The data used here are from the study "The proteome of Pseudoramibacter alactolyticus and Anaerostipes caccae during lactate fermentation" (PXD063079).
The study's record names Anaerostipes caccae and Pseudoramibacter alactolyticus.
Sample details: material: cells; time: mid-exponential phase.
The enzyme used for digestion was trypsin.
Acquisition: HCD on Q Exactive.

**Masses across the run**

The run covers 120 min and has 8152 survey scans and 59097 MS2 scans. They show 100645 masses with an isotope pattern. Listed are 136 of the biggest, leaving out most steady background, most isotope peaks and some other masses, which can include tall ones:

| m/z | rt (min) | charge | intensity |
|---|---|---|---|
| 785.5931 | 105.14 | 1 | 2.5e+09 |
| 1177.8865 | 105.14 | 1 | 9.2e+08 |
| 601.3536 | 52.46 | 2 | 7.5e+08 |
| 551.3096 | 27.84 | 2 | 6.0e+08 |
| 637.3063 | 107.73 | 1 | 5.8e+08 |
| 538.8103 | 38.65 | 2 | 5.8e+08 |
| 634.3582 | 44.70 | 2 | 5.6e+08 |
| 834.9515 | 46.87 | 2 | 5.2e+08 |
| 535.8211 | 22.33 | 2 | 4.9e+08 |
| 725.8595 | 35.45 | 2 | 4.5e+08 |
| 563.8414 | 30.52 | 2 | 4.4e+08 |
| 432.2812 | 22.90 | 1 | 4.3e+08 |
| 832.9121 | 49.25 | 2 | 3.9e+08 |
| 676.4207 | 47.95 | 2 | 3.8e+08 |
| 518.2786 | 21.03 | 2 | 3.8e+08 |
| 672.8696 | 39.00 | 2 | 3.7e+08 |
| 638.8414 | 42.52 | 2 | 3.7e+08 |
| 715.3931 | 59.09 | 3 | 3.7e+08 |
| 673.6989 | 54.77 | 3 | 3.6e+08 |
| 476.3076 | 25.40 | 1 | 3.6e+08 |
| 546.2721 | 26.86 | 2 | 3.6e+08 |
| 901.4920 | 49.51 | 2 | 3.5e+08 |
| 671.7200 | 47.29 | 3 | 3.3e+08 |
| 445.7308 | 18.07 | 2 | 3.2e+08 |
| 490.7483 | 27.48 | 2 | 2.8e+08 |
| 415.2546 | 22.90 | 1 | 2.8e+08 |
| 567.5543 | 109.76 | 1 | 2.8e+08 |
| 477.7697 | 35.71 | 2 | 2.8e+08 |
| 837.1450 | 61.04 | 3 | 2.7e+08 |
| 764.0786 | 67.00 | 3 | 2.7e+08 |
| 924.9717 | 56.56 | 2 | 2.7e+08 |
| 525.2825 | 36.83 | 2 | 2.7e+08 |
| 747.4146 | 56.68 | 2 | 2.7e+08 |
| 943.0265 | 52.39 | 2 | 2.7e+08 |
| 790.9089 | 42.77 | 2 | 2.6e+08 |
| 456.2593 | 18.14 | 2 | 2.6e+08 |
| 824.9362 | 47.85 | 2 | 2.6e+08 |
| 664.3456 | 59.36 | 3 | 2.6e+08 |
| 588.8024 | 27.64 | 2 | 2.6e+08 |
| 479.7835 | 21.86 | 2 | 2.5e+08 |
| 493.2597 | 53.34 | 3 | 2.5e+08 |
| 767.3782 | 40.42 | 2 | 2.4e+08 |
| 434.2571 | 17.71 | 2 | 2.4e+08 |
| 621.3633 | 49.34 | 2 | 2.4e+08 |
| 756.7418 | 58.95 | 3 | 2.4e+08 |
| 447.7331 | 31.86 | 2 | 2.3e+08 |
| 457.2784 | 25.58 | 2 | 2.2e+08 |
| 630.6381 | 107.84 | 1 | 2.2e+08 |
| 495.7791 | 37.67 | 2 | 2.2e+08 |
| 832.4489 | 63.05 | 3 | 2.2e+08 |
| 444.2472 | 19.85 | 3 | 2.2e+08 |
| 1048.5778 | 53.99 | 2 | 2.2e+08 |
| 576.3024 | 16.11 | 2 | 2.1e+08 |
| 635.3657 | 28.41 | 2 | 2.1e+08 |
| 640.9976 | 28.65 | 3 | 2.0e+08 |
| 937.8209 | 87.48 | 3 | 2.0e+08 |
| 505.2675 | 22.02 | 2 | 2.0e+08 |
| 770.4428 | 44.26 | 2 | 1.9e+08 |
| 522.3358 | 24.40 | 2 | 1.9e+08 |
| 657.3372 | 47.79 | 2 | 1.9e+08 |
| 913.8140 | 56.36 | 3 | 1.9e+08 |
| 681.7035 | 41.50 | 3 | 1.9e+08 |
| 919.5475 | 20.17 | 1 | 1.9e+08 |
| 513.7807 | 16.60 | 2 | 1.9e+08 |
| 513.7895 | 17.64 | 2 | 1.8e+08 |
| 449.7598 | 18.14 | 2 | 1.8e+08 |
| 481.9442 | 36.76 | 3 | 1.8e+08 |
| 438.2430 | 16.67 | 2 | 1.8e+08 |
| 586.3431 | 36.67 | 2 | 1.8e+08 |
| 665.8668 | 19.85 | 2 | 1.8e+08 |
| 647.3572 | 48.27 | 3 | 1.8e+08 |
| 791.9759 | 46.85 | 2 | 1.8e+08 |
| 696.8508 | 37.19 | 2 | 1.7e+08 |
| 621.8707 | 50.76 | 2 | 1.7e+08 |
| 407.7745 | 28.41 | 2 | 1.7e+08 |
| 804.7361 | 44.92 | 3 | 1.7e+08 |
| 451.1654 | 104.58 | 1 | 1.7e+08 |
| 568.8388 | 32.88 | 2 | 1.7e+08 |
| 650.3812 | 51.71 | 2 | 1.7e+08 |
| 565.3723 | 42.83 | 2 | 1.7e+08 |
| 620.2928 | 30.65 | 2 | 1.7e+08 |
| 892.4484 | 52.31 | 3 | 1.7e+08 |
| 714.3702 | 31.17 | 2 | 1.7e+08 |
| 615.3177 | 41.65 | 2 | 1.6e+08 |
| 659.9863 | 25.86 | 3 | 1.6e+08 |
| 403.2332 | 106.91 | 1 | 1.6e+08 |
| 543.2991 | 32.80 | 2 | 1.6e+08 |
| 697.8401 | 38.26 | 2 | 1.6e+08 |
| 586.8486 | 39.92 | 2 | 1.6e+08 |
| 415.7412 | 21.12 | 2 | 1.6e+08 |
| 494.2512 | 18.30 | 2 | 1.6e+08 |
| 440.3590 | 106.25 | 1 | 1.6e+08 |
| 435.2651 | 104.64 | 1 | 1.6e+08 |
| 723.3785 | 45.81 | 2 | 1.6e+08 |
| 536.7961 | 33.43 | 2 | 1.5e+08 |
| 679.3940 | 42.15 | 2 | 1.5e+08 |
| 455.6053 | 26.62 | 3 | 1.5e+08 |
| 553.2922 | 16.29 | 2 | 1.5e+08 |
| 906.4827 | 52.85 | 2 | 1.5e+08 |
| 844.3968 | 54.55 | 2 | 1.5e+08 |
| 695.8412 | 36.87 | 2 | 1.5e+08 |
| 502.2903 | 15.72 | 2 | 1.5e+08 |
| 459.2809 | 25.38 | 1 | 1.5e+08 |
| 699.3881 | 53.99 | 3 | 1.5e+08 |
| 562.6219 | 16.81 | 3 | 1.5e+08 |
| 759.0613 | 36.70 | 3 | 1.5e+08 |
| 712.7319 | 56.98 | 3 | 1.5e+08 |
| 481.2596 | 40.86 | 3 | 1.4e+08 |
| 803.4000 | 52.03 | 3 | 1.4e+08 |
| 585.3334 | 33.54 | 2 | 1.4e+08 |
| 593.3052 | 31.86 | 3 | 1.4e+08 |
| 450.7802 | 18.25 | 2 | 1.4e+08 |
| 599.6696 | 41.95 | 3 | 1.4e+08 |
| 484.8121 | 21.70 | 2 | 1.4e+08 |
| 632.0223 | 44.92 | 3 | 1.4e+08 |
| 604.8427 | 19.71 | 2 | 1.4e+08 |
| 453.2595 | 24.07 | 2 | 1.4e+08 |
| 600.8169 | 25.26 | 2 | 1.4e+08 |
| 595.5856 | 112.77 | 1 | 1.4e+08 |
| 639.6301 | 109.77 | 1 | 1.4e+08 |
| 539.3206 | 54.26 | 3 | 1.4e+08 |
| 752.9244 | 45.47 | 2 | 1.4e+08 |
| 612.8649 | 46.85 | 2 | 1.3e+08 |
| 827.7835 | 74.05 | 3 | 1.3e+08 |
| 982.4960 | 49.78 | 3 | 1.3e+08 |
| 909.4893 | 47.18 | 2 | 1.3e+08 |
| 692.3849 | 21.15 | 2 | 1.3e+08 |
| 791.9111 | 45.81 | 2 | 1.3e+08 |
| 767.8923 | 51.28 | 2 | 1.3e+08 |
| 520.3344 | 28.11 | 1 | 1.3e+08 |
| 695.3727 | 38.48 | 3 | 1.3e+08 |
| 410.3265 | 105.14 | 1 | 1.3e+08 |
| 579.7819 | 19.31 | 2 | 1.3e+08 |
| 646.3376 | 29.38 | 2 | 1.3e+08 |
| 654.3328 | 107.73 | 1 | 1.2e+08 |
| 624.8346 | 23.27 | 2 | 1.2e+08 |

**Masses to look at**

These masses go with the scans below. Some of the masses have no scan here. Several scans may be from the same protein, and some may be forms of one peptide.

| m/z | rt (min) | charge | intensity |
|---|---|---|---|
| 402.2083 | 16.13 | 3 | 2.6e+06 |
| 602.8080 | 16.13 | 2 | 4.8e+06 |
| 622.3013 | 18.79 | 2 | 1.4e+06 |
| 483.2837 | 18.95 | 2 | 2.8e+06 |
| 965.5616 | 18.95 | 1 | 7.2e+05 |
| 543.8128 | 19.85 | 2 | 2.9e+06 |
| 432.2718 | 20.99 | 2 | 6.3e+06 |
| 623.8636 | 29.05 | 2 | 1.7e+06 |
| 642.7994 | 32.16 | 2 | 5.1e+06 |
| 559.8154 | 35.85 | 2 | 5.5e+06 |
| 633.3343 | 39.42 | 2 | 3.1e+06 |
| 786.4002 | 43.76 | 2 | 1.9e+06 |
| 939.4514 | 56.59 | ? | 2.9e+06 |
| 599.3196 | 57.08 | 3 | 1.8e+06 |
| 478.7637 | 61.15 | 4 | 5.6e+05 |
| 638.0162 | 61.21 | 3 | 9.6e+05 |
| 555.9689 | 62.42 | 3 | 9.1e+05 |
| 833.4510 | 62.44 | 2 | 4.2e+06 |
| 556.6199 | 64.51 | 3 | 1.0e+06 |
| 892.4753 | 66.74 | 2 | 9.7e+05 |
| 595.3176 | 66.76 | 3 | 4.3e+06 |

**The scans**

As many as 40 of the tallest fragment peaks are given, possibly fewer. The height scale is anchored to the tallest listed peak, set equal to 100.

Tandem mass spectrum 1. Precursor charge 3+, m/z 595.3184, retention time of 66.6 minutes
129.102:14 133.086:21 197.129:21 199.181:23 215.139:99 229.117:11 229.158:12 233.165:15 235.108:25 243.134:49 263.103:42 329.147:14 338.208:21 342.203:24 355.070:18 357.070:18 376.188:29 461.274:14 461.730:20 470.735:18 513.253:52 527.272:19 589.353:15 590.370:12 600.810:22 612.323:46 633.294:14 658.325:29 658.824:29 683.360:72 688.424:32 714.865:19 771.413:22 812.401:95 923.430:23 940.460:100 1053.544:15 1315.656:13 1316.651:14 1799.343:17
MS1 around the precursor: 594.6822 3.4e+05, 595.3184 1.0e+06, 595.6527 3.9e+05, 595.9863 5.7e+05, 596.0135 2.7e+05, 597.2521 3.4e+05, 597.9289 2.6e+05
Top hit: ELLIDFIQEAVSHNR
Certainty: almost certain
Protein: Glucose-1-phosphate adenylyltransferase, GlgD subunit (glgD, B0M9V9, Anaerostipes caccae)
Peak labels: 513.253 = y4; 612.323 = y5; 683.360 = y6; 812.401 = y7; 940.460 = y8; 470.735 = y8^2+; 1053.544 = y9; 527.272 = y9^2+; 600.810 = y10^2+; 658.325 = y11^2+; 714.865 = y12^2+; 771.413 = y13^2+; 243.134 = b2; 923.430 = y8-NH3; 461.730 = y8-H2O^2+; 338.208 = b3-H2O; 215.139 = a2; 229.117 = int ID; 235.108 = int DF-CO; 263.103 = int DF; 329.147 = int QEA; 342.203 = int LID; 376.188 = int IDF; 658.824 = y11^2+ isotope

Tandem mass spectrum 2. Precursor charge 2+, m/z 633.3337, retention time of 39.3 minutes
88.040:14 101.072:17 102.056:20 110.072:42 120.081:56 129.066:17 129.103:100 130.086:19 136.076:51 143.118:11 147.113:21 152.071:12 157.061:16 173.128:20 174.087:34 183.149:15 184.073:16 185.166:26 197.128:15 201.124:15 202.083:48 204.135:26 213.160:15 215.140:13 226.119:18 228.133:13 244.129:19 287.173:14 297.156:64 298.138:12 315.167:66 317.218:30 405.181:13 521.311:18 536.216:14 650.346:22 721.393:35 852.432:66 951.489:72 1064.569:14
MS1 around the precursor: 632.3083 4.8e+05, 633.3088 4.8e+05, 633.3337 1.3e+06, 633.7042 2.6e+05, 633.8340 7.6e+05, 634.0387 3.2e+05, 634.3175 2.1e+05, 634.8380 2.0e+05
Top hit: NSIVMAEGFIGK
Certainty: almost certain
Protein: Glucose-1-phosphate adenylyltransferase, GlgD subunit (glgD, B0M9V9, Anaerostipes caccae)
Peak labels: 147.113 = y1; 204.135 = y2; 317.218 = y3; 521.311 = y5; 650.346 = y6; 721.393 = y7; 852.432 = y8; 951.489 = y9; 1064.569 = y10; 202.083 = b2; 315.167 = b3; 129.103 = y1-H2O; 130.086 = y1-NH3; 184.073 = b2-H2O; 297.156 = b3-H2O; 298.138 = b3-NH3; 174.087 = a2; 287.173 = a3; 173.128 = int SI-CO; 185.166 = int IV-CO; 201.124 = int SI; 213.160 = int IV; 405.181 = int AEGF; 102.056 = immonium E; 120.081 = immonium F

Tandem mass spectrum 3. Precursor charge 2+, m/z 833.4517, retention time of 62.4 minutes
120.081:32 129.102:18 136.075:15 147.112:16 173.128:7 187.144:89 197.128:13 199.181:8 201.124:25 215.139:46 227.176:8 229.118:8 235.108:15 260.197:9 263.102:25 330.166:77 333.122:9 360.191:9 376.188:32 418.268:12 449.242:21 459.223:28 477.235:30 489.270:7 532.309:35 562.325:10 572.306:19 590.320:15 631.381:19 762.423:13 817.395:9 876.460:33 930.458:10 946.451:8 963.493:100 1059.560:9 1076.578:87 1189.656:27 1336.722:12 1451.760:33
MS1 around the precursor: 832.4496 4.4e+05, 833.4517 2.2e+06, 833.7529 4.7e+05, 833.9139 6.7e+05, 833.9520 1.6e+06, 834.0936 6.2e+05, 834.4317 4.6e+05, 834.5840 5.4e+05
Top hit: TIDFLLSNMVNSAIK
Certainty: almost certain
Protein: Glucose-1-phosphate adenylyltransferase, GlgD subunit (glgD, B0M9V9, Anaerostipes caccae)
Peak labels: 147.112 = y1; 260.197 = y2; 418.268 = y4; 532.309 = y5; 631.381 = y6; 762.423 = y7; 876.460 = y8; 963.493 = y9; 1076.578 = y10; 1189.656 = y11; 1336.722 = y12; 1451.760 = y13; 215.139 = b2; 330.166 = b3; 477.235 = b4; 590.320 = b5; 129.102 = y1-H2O; 1059.560 = y10-NH3; 197.128 = b2-H2O; 459.223 = b4-H2O; 572.306 = b5-H2O; 187.144 = a2; 449.242 = a4; 562.325 = a5; 173.128 = int LS-CO; 199.181 = int LL-CO; 201.124 = int LS; 227.176 = int LL; 229.118 = int ID; 235.108 = int DF-CO; 263.102 = int DF; 333.122 = int SNM; 376.188 = int IDF; 489.270 = int IDFL; 120.081 = immonium F

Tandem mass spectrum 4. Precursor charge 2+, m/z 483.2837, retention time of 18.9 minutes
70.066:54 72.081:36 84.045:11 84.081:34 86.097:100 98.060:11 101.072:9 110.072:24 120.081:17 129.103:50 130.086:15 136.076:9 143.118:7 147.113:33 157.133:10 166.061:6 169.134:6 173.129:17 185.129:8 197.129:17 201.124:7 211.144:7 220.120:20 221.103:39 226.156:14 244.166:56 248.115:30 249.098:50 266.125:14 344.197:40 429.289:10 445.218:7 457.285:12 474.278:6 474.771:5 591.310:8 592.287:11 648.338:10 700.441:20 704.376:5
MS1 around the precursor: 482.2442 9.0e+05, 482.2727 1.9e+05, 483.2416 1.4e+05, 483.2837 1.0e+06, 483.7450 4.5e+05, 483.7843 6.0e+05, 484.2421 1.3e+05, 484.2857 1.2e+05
Top hit: QHPVFIPK
Certainty: highly likely
Protein: Glucose-1-phosphate adenylyltransferase, GlgD subunit (glgD, B0M9V9, Anaerostipes caccae)
Peak labels: 147.113 = y1; 244.166 = y2; 700.441 = y6; 266.125 = b2; 129.103 = y1-H2O; 130.086 = y1-NH3; 226.156 = y2-H2O; 248.115 = b2-H2O; 249.098 = b2-NH3; 445.218 = b4-NH3; 591.310 = b5-H2O; 592.287 = b5-NH3; 704.376 = b6-H2O; 101.072 = a1; 474.278 = p-H2O^2+; 474.771 = p-NH3^2+; 169.134 = int PV-CO; 197.129 = int PV; 211.144 = int IP; 344.197 = int PVF; 70.066 = immonium P; 72.081 = immonium V; 84.045 = immonium Q-NH3; 84.081 = immonium K-NH3; 86.097 = immonium L/I; 110.072 = immonium H; 120.081 = immonium F

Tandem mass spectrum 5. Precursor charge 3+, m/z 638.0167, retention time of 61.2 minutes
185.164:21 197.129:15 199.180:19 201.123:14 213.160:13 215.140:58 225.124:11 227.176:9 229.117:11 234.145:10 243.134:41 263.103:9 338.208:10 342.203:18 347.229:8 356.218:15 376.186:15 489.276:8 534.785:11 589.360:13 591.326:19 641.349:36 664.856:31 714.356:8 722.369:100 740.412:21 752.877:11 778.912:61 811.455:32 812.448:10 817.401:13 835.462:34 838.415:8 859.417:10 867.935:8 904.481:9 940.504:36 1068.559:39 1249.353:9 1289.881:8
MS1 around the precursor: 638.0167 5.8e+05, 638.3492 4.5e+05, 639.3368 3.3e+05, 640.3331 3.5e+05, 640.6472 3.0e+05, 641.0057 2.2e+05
Against scan 1, the neutral mass is about 128.09 Da heavier. Shared peaks include scan 1's b2. Shifted by that mass: that scan's y4 to 641.349 (y5 here), y5 to 740.412 (y6 here), y6 to 811.455 (y7 here), y7 to 940.504 (y8 here), y8 to 1068.559 (y9 here).
Top hit: ELLIDFIQEAVSHNRK
Certainty: almost certain
Protein: Glucose-1-phosphate adenylyltransferase, GlgD subunit (glgD, B0M9V9, Anaerostipes caccae)
Peak labels: 641.349 = y5; 740.412 = y6; 811.455 = y7; 940.504 = y8; 1068.559 = y9; 534.785 = y9^2+; 591.326 = y10^2+; 664.856 = y11^2+; 722.369 = y12^2+; 778.912 = y13^2+; 835.462 = y14^2+; 243.134 = b2; 356.218 = b3; 225.124 = b2-H2O; 338.208 = b3-H2O; 215.140 = a2; 199.180 = int LL-CO; 201.123 = int ID-CO; 227.176 = int LL; 229.117 = int ID; 263.103 = int DF; 342.203 = int LID; 376.186 = int IDF; 489.276 = int LIDF

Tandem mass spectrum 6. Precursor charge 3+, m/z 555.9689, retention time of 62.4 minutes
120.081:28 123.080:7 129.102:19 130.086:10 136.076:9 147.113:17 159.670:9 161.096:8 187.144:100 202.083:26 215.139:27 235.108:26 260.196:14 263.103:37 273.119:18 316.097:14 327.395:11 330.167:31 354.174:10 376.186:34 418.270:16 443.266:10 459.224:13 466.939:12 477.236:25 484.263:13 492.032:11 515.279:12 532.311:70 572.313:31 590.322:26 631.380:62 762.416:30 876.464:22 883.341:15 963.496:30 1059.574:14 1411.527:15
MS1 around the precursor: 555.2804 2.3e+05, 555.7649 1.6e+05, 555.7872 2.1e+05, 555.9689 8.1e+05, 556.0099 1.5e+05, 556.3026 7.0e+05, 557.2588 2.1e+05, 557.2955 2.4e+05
The same neutral mass as scan 3, in a different charge state and at about the same time. Shared peaks include scan 3's y1, y2, y4, y5, y6, y7, y8 and y9.
Top hit: TIDFLLSNMVNSAIK
Certainty: almost certain
Protein: Glucose-1-phosphate adenylyltransferase, GlgD subunit (glgD, B0M9V9, Anaerostipes caccae)
Peak labels: 147.113 = y1; 260.196 = y2; 418.270 = y4; 532.311 = y5; 631.380 = y6; 762.416 = y7; 876.464 = y8; 963.496 = y9; 215.139 = b2; 330.167 = b3; 477.236 = b4; 590.322 = b5; 129.102 = y1-H2O; 130.086 = y1-NH3; 515.279 = y5-NH3; 459.224 = b4-H2O; 572.313 = b5-H2O; 187.144 = a2; 202.083 = int SN; 235.108 = int DF-CO; 263.103 = int DF; 273.119 = int NSA; 376.186 = int IDF; 120.081 = immonium F

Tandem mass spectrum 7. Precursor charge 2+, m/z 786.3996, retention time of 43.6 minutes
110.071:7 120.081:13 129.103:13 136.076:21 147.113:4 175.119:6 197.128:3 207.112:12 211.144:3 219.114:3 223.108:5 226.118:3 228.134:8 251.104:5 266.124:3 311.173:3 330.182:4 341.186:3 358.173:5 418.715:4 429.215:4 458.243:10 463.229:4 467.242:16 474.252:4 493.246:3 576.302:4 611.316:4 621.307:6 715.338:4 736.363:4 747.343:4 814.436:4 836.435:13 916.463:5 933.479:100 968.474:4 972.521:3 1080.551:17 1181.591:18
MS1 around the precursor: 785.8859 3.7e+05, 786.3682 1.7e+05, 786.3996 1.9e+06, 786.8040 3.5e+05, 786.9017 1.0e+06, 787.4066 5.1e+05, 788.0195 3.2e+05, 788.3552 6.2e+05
Top hit: GGLYTFPPYISGSGR
Certainty: almost certain
Protein: Glucose-1-phosphate adenylyltransferase, GlgD subunit (glgD, B0M9V9, Anaerostipes caccae)
Peak labels: 175.119 = y1; 463.229 = y5; 576.302 = y6; 836.435 = y8; 418.715 = y8^2+; 933.479 = y9; 467.242 = y9^2+; 1080.551 = y10; 1181.591 = y11; 228.134 = b3; 736.363 = b7; 916.463 = y9-NH3; 458.243 = y9-H2O^2+; 621.307 = b6-H2O; 358.173 = int PPY; 120.081 = immonium F; 136.076 = immonium Y

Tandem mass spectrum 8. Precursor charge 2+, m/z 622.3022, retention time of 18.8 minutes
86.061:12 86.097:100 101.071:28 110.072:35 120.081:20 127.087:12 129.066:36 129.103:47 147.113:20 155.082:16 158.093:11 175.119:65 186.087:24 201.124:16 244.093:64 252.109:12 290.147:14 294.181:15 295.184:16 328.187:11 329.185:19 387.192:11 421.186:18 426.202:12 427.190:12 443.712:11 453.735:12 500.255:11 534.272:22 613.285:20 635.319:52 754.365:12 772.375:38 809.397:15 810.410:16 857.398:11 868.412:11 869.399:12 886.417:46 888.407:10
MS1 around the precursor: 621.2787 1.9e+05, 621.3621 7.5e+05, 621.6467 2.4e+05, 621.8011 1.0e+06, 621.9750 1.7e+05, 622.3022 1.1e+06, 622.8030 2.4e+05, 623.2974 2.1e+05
Top hit: GADINHTIMDR picked at isotope +1
Certainty: almost certain
Protein: Glucose-1-phosphate adenylyltransferase, GlgD subunit (glgD, B0M9V9, Anaerostipes caccae)
Peak labels: 175.119 = y1; 290.147 = y2; 421.186 = y3; 534.272 = y4; 635.319 = y5; 772.375 = y6; 886.417 = y7; 443.712 = y7^2+; 500.255 = y8^2+; 129.066 = b2; 244.093 = b3; 158.093 = y1-NH3; 754.365 = y6-H2O; 868.412 = y7-H2O; 869.399 = y7-NH3; 101.071 = a2; 613.285 = p-NH3^2+; 252.109 = int NH; 86.097 = immonium L/I; 110.072 = immonium H

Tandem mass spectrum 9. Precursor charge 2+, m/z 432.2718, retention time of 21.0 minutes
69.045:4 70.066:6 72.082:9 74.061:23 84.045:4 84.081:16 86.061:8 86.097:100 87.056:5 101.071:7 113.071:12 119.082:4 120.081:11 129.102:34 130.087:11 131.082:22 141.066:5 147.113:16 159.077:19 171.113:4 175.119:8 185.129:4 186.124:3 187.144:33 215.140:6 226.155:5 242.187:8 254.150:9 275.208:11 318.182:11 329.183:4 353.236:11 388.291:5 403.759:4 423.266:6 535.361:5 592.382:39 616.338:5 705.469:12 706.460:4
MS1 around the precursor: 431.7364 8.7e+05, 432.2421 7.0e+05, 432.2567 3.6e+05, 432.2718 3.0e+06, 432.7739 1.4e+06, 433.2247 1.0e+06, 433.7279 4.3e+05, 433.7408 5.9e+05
Top hit: GTLGFLKK
Certainty: almost certain
Protein: Glucose-1-phosphate adenylyltransferase, GlgD subunit (glgD, B0M9V9, Anaerostipes caccae)
Peak labels: 147.113 = y1; 275.208 = y2; 388.291 = y3; 535.361 = y4; 592.382 = y5; 705.469 = y6; 353.236 = y6^2+; 403.759 = y7^2+; 159.077 = b2; 329.183 = b4; 129.102 = y1-H2O; 130.087 = y1-NH3; 141.066 = b2-H2O; 254.150 = b3-H2O; 131.082 = a2; 423.266 = p-H2O^2+; 171.113 = int LG; 187.144 = int TL-CO; 215.140 = int TL; 242.187 = int LK; 318.182 = int LGF; 74.061 = immonium T; 84.081 = immonium K-NH3; 86.097 = immonium L/I; 120.081 = immonium F

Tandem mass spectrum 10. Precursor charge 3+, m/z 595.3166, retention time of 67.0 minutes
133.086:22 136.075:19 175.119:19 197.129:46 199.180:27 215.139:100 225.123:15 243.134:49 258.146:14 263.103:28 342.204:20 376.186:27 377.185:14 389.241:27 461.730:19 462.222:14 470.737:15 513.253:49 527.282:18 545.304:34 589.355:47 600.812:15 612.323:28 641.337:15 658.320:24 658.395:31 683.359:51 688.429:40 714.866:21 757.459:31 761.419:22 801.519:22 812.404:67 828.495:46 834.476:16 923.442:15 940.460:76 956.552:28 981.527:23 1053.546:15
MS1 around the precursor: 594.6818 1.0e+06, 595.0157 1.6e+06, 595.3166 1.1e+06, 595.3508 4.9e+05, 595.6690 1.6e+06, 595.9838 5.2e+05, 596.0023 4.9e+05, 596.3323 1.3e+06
Same precursor as scan 1 and at about the same time. Recurring here: scan 1's y7, y8, y8^2+, y9, y9^2+, y10^2+, y11^2+ and y12^2+.
Top hit: ELLIDFIQEAVSHNR
Certainty: almost certain
Protein: Glucose-1-phosphate adenylyltransferase, GlgD subunit (glgD, B0M9V9, Anaerostipes caccae)
Peak labels: 175.119 = y1; 513.253 = y4; 612.323 = y5; 683.359 = y6; 812.404 = y7; 940.460 = y8; 470.737 = y8^2+; 1053.546 = y9; 527.282 = y9^2+; 600.812 = y10^2+; 658.320 = y11^2+; 714.866 = y12^2+; 243.134 = b2; 923.442 = y8-NH3; 461.730 = y8-H2O^2+; 462.222 = y8-NH3^2+; 225.123 = b2-H2O; 215.139 = a2; 258.146 = int AVS; 263.103 = int DF; 342.204 = int LID; 376.186 = int IDF

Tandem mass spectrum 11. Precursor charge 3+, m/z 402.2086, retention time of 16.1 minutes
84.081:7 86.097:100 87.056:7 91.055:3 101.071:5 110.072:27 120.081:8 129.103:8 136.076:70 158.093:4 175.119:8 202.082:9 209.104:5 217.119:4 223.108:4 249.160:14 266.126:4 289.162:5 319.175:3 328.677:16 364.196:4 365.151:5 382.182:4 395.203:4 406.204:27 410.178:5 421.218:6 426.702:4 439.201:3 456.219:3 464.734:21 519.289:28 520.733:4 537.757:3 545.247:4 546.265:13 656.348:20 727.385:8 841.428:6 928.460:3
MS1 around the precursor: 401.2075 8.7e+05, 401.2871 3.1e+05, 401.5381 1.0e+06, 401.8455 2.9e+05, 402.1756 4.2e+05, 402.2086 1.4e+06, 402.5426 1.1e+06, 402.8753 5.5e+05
Top hit: IYSNAHLSGSR
Certainty: almost certain
Protein: Glucose-1-phosphate adenylyltransferase, GlgD subunit (glgD, B0M9V9, Anaerostipes caccae)
Peak labels: 175.119 = y1; 319.175 = y3; 406.204 = y4; 519.289 = y5; 656.348 = y6; 328.677 = y6^2+; 727.385 = y7; 364.196 = y7^2+; 841.428 = y8; 421.218 = y8^2+; 928.460 = y9; 464.734 = y9^2+; 546.265 = y10^2+; 158.093 = y1-NH3; 456.219 = y9-NH3^2+; 537.757 = y10-NH3^2+; 249.160 = a2; 202.082 = int SN; 209.104 = int AH; 395.203 = int HLSG; 410.178 = int SNAH; 86.097 = immonium L/I; 87.056 = immonium N; 110.072 = immonium H; 136.076 = immonium Y

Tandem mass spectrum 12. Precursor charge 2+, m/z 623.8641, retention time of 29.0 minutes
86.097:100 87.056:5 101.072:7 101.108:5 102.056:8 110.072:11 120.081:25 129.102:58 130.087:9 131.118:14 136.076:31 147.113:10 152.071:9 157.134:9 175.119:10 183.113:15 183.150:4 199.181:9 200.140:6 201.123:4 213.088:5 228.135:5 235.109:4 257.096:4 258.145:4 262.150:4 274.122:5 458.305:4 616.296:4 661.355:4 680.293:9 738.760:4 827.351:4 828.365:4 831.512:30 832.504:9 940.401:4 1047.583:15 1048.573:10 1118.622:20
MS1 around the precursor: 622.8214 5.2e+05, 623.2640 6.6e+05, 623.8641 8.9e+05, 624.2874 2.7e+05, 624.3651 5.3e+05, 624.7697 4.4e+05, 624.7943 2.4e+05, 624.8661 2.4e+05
Top hit: KASEPYILLGR
Certainty: almost certain
Protein: Glucose-1-phosphate adenylyltransferase, GlgD subunit (glgD, B0M9V9, Anaerostipes caccae)
Peak labels: 175.119 = y1; 458.305 = y4; 831.512 = y7; 1047.583 = y9; 1118.622 = y10; 200.140 = b2; 183.113 = b2-NH3; 101.108 = a1; 86.097 = immonium L/I; 102.056 = immonium E; 136.076 = immonium Y

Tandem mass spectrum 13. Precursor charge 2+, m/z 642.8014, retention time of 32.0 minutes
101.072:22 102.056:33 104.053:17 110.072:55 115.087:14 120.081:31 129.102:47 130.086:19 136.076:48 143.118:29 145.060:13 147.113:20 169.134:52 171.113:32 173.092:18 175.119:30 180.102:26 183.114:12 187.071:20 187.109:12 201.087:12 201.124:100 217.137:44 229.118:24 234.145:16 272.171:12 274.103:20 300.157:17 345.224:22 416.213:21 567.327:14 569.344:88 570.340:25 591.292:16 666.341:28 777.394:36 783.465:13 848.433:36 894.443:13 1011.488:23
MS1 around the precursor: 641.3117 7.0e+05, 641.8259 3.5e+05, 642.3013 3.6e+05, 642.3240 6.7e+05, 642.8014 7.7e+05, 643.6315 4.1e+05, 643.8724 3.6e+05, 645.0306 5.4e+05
Top hit: SGEYASVMDGLR
Certainty: almost certain
Protein: Glucose-1-phosphate adenylyltransferase, GlgD subunit (glgD, B0M9V9, Anaerostipes caccae)
Peak labels: 175.119 = y1; 345.224 = y3; 591.292 = y5; 777.394 = y7; 848.433 = y8; 1011.488 = y9; 145.060 = b2; 274.103 = b3; 102.056 = immonium E; 104.053 = immonium M; 136.076 = immonium Y

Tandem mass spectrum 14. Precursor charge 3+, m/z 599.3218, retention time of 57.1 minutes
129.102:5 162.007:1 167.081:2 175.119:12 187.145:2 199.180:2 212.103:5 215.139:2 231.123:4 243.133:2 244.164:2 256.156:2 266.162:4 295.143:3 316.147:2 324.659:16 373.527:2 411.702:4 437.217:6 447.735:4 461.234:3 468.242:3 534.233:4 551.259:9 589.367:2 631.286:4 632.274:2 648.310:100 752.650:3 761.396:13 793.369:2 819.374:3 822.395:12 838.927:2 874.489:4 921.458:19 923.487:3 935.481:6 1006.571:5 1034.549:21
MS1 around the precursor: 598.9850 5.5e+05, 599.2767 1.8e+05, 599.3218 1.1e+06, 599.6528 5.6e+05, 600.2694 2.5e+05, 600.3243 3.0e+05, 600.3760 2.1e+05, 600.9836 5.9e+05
Top hit: KHFFFDVLIPNFDR picked at isotope +1
Certainty: almost certain
Protein: Glucose-1-phosphate adenylyltransferase, GlgD subunit (glgD, B0M9V9, Anaerostipes caccae)
Peak labels: 175.119 = y1; 437.217 = y3; 551.259 = y4; 648.310 = y5; 324.659 = y5^2+; 761.396 = y6; 874.489 = y7; 266.162 = b2; 822.395 = b6; 411.702 = b6^2+; 921.458 = b7; 461.234 = b7^2+; 1034.549 = b8; 534.233 = y4-NH3; 631.286 = y5-NH3; 316.147 = y5-NH3^2+; 212.103 = int PN; 295.143 = int FF

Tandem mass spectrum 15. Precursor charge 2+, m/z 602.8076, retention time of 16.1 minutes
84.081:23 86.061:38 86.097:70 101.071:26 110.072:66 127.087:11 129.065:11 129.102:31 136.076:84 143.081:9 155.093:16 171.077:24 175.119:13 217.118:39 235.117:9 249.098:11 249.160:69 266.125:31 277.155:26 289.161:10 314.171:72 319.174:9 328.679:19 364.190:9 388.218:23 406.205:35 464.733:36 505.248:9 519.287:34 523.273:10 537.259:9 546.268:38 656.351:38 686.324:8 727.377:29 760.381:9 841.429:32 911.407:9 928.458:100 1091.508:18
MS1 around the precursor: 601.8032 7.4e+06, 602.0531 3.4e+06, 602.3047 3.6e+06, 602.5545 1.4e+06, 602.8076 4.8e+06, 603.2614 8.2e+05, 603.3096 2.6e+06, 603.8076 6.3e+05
The same neutral mass as scan 11, at another charge and at about the same time. Shared peaks include that scan's y5, y6, y6^2+, y7, y8, y9, y9^2+ and y10^2+.
Top hit: IYSNAHLSGSR
Certainty: almost certain
Protein: Glucose-1-phosphate adenylyltransferase, GlgD subunit (glgD, B0M9V9, Anaerostipes caccae)
Peak labels: 175.119 = y1; 319.174 = y3; 406.205 = y4; 519.287 = y5; 656.351 = y6; 328.679 = y6^2+; 727.377 = y7; 841.429 = y8; 928.458 = y9; 464.733 = y9^2+; 1091.508 = y10; 546.268 = y10^2+; 277.155 = b2; 364.190 = b3; 686.324 = b6; 537.259 = y10-H2O^2+; 249.160 = a2; 86.097 = immonium L/I; 110.072 = immonium H; 136.076 = immonium Y

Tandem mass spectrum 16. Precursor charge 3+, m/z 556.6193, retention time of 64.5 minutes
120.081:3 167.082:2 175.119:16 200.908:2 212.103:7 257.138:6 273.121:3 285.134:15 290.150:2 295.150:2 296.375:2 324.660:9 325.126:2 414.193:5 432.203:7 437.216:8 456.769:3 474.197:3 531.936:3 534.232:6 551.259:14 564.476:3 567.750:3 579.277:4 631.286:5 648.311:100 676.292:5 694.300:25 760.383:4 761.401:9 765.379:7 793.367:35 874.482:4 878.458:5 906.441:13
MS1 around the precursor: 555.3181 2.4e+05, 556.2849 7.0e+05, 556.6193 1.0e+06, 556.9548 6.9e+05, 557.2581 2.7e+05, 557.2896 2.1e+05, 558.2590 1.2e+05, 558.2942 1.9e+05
Top hit: HFFFDVLIPNFDR picked at isotope +1
Certainty: almost certain
Protein: Glucose-1-phosphate adenylyltransferase, GlgD subunit (glgD, B0M9V9, Anaerostipes caccae)
Peak labels: 175.119 = y1; 290.150 = y2; 437.216 = y3; 551.259 = y4; 648.311 = y5; 324.660 = y5^2+; 761.401 = y6; 874.482 = y7; 285.134 = b2; 432.203 = b3; 579.277 = b4; 694.300 = b5; 793.367 = b6; 906.441 = b7; 273.121 = y2-NH3; 534.232 = y4-NH3; 631.286 = y5-NH3; 414.193 = b3-H2O; 676.292 = b5-H2O; 257.138 = a2; 765.379 = a6; 878.458 = a7; 212.103 = int PN; 474.197 = int PNFD; 120.081 = immonium F

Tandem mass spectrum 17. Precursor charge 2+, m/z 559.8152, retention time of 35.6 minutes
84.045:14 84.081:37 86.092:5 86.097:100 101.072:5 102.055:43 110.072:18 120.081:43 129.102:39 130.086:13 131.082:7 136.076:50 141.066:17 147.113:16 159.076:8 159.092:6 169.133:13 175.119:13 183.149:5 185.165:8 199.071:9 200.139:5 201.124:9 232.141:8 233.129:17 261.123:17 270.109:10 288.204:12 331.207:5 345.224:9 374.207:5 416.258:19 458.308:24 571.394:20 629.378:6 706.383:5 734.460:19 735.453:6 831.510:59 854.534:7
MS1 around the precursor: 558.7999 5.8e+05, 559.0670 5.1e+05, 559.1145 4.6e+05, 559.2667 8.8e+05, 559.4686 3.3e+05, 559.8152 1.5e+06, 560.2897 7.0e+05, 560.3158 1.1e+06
Relative to scan 12, the neutral mass is about 128.10 Da lighter. The peaks in common include scan 12's y1, y4 and y7.
Top hit: ASEPYILLGR
Certainty: almost certain
Protein: Glucose-1-phosphate adenylyltransferase, GlgD subunit (glgD, B0M9V9, Anaerostipes caccae)
Peak labels: 175.119 = y1; 232.141 = y2; 345.224 = y3; 458.308 = y4; 571.394 = y5; 734.460 = y6; 831.510 = y7; 416.258 = y7^2+; 159.076 = b2; 141.066 = b2-H2O; 270.109 = b3-H2O; 131.082 = a2; 233.129 = int PY-CO; 261.123 = int PY; 374.207 = int PYI; 84.045 = immonium E-H2O; 86.097 = immonium L/I; 102.055 = immonium E; 136.076 = immonium Y

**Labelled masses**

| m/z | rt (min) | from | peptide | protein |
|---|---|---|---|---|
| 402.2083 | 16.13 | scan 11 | IYSNAHLSGSR | glgD |
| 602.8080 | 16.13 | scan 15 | IYSNAHLSGSR | glgD |
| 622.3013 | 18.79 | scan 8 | GADINHTIMDR picked at isotope +1 | glgD |
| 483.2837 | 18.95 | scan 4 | QHPVFIPK | glgD |
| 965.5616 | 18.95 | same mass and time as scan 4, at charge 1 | QHPVFIPK | glgD |
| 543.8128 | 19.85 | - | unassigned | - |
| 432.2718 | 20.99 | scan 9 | GTLGFLKK | glgD |
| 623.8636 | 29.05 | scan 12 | KASEPYILLGR | glgD |
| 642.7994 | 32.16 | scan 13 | SGEYASVMDGLR | glgD |
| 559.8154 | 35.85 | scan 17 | ASEPYILLGR | glgD |
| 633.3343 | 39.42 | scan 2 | NSIVMAEGFIGK | glgD |
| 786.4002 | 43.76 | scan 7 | GGLYTFPPYISGSGR | glgD |
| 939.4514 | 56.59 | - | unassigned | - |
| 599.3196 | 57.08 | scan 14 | KHFFFDVLIPNFDR picked at isotope +1 | glgD |
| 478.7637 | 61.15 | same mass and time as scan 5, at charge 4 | ELLIDFIQEAVSHNRK | glgD |
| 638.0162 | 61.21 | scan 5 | ELLIDFIQEAVSHNRK | glgD |
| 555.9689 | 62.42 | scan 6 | TIDFLLSNMVNSAIK | glgD |
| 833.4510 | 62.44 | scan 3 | TIDFLLSNMVNSAIK | glgD |
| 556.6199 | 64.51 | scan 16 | HFFFDVLIPNFDR picked at isotope +1 | glgD |
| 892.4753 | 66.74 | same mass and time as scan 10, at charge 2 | ELLIDFIQEAVSHNR | glgD |
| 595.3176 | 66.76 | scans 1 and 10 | ELLIDFIQEAVSHNR | glgD |

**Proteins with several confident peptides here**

- Scans 1, 2, 3, 4, 5, 6, 7, 8, 9, 10, 11, 12, 13, 14, 15, 16 and 17: 14 peptides of Glucose-1-phosphate adenylyltransferase, GlgD subunit (glgD, B0M9V9, Anaerostipes caccae). These scans cover residues 38-52, 82-126, 203-231, 327-349 and 353-371 of its 377 residues.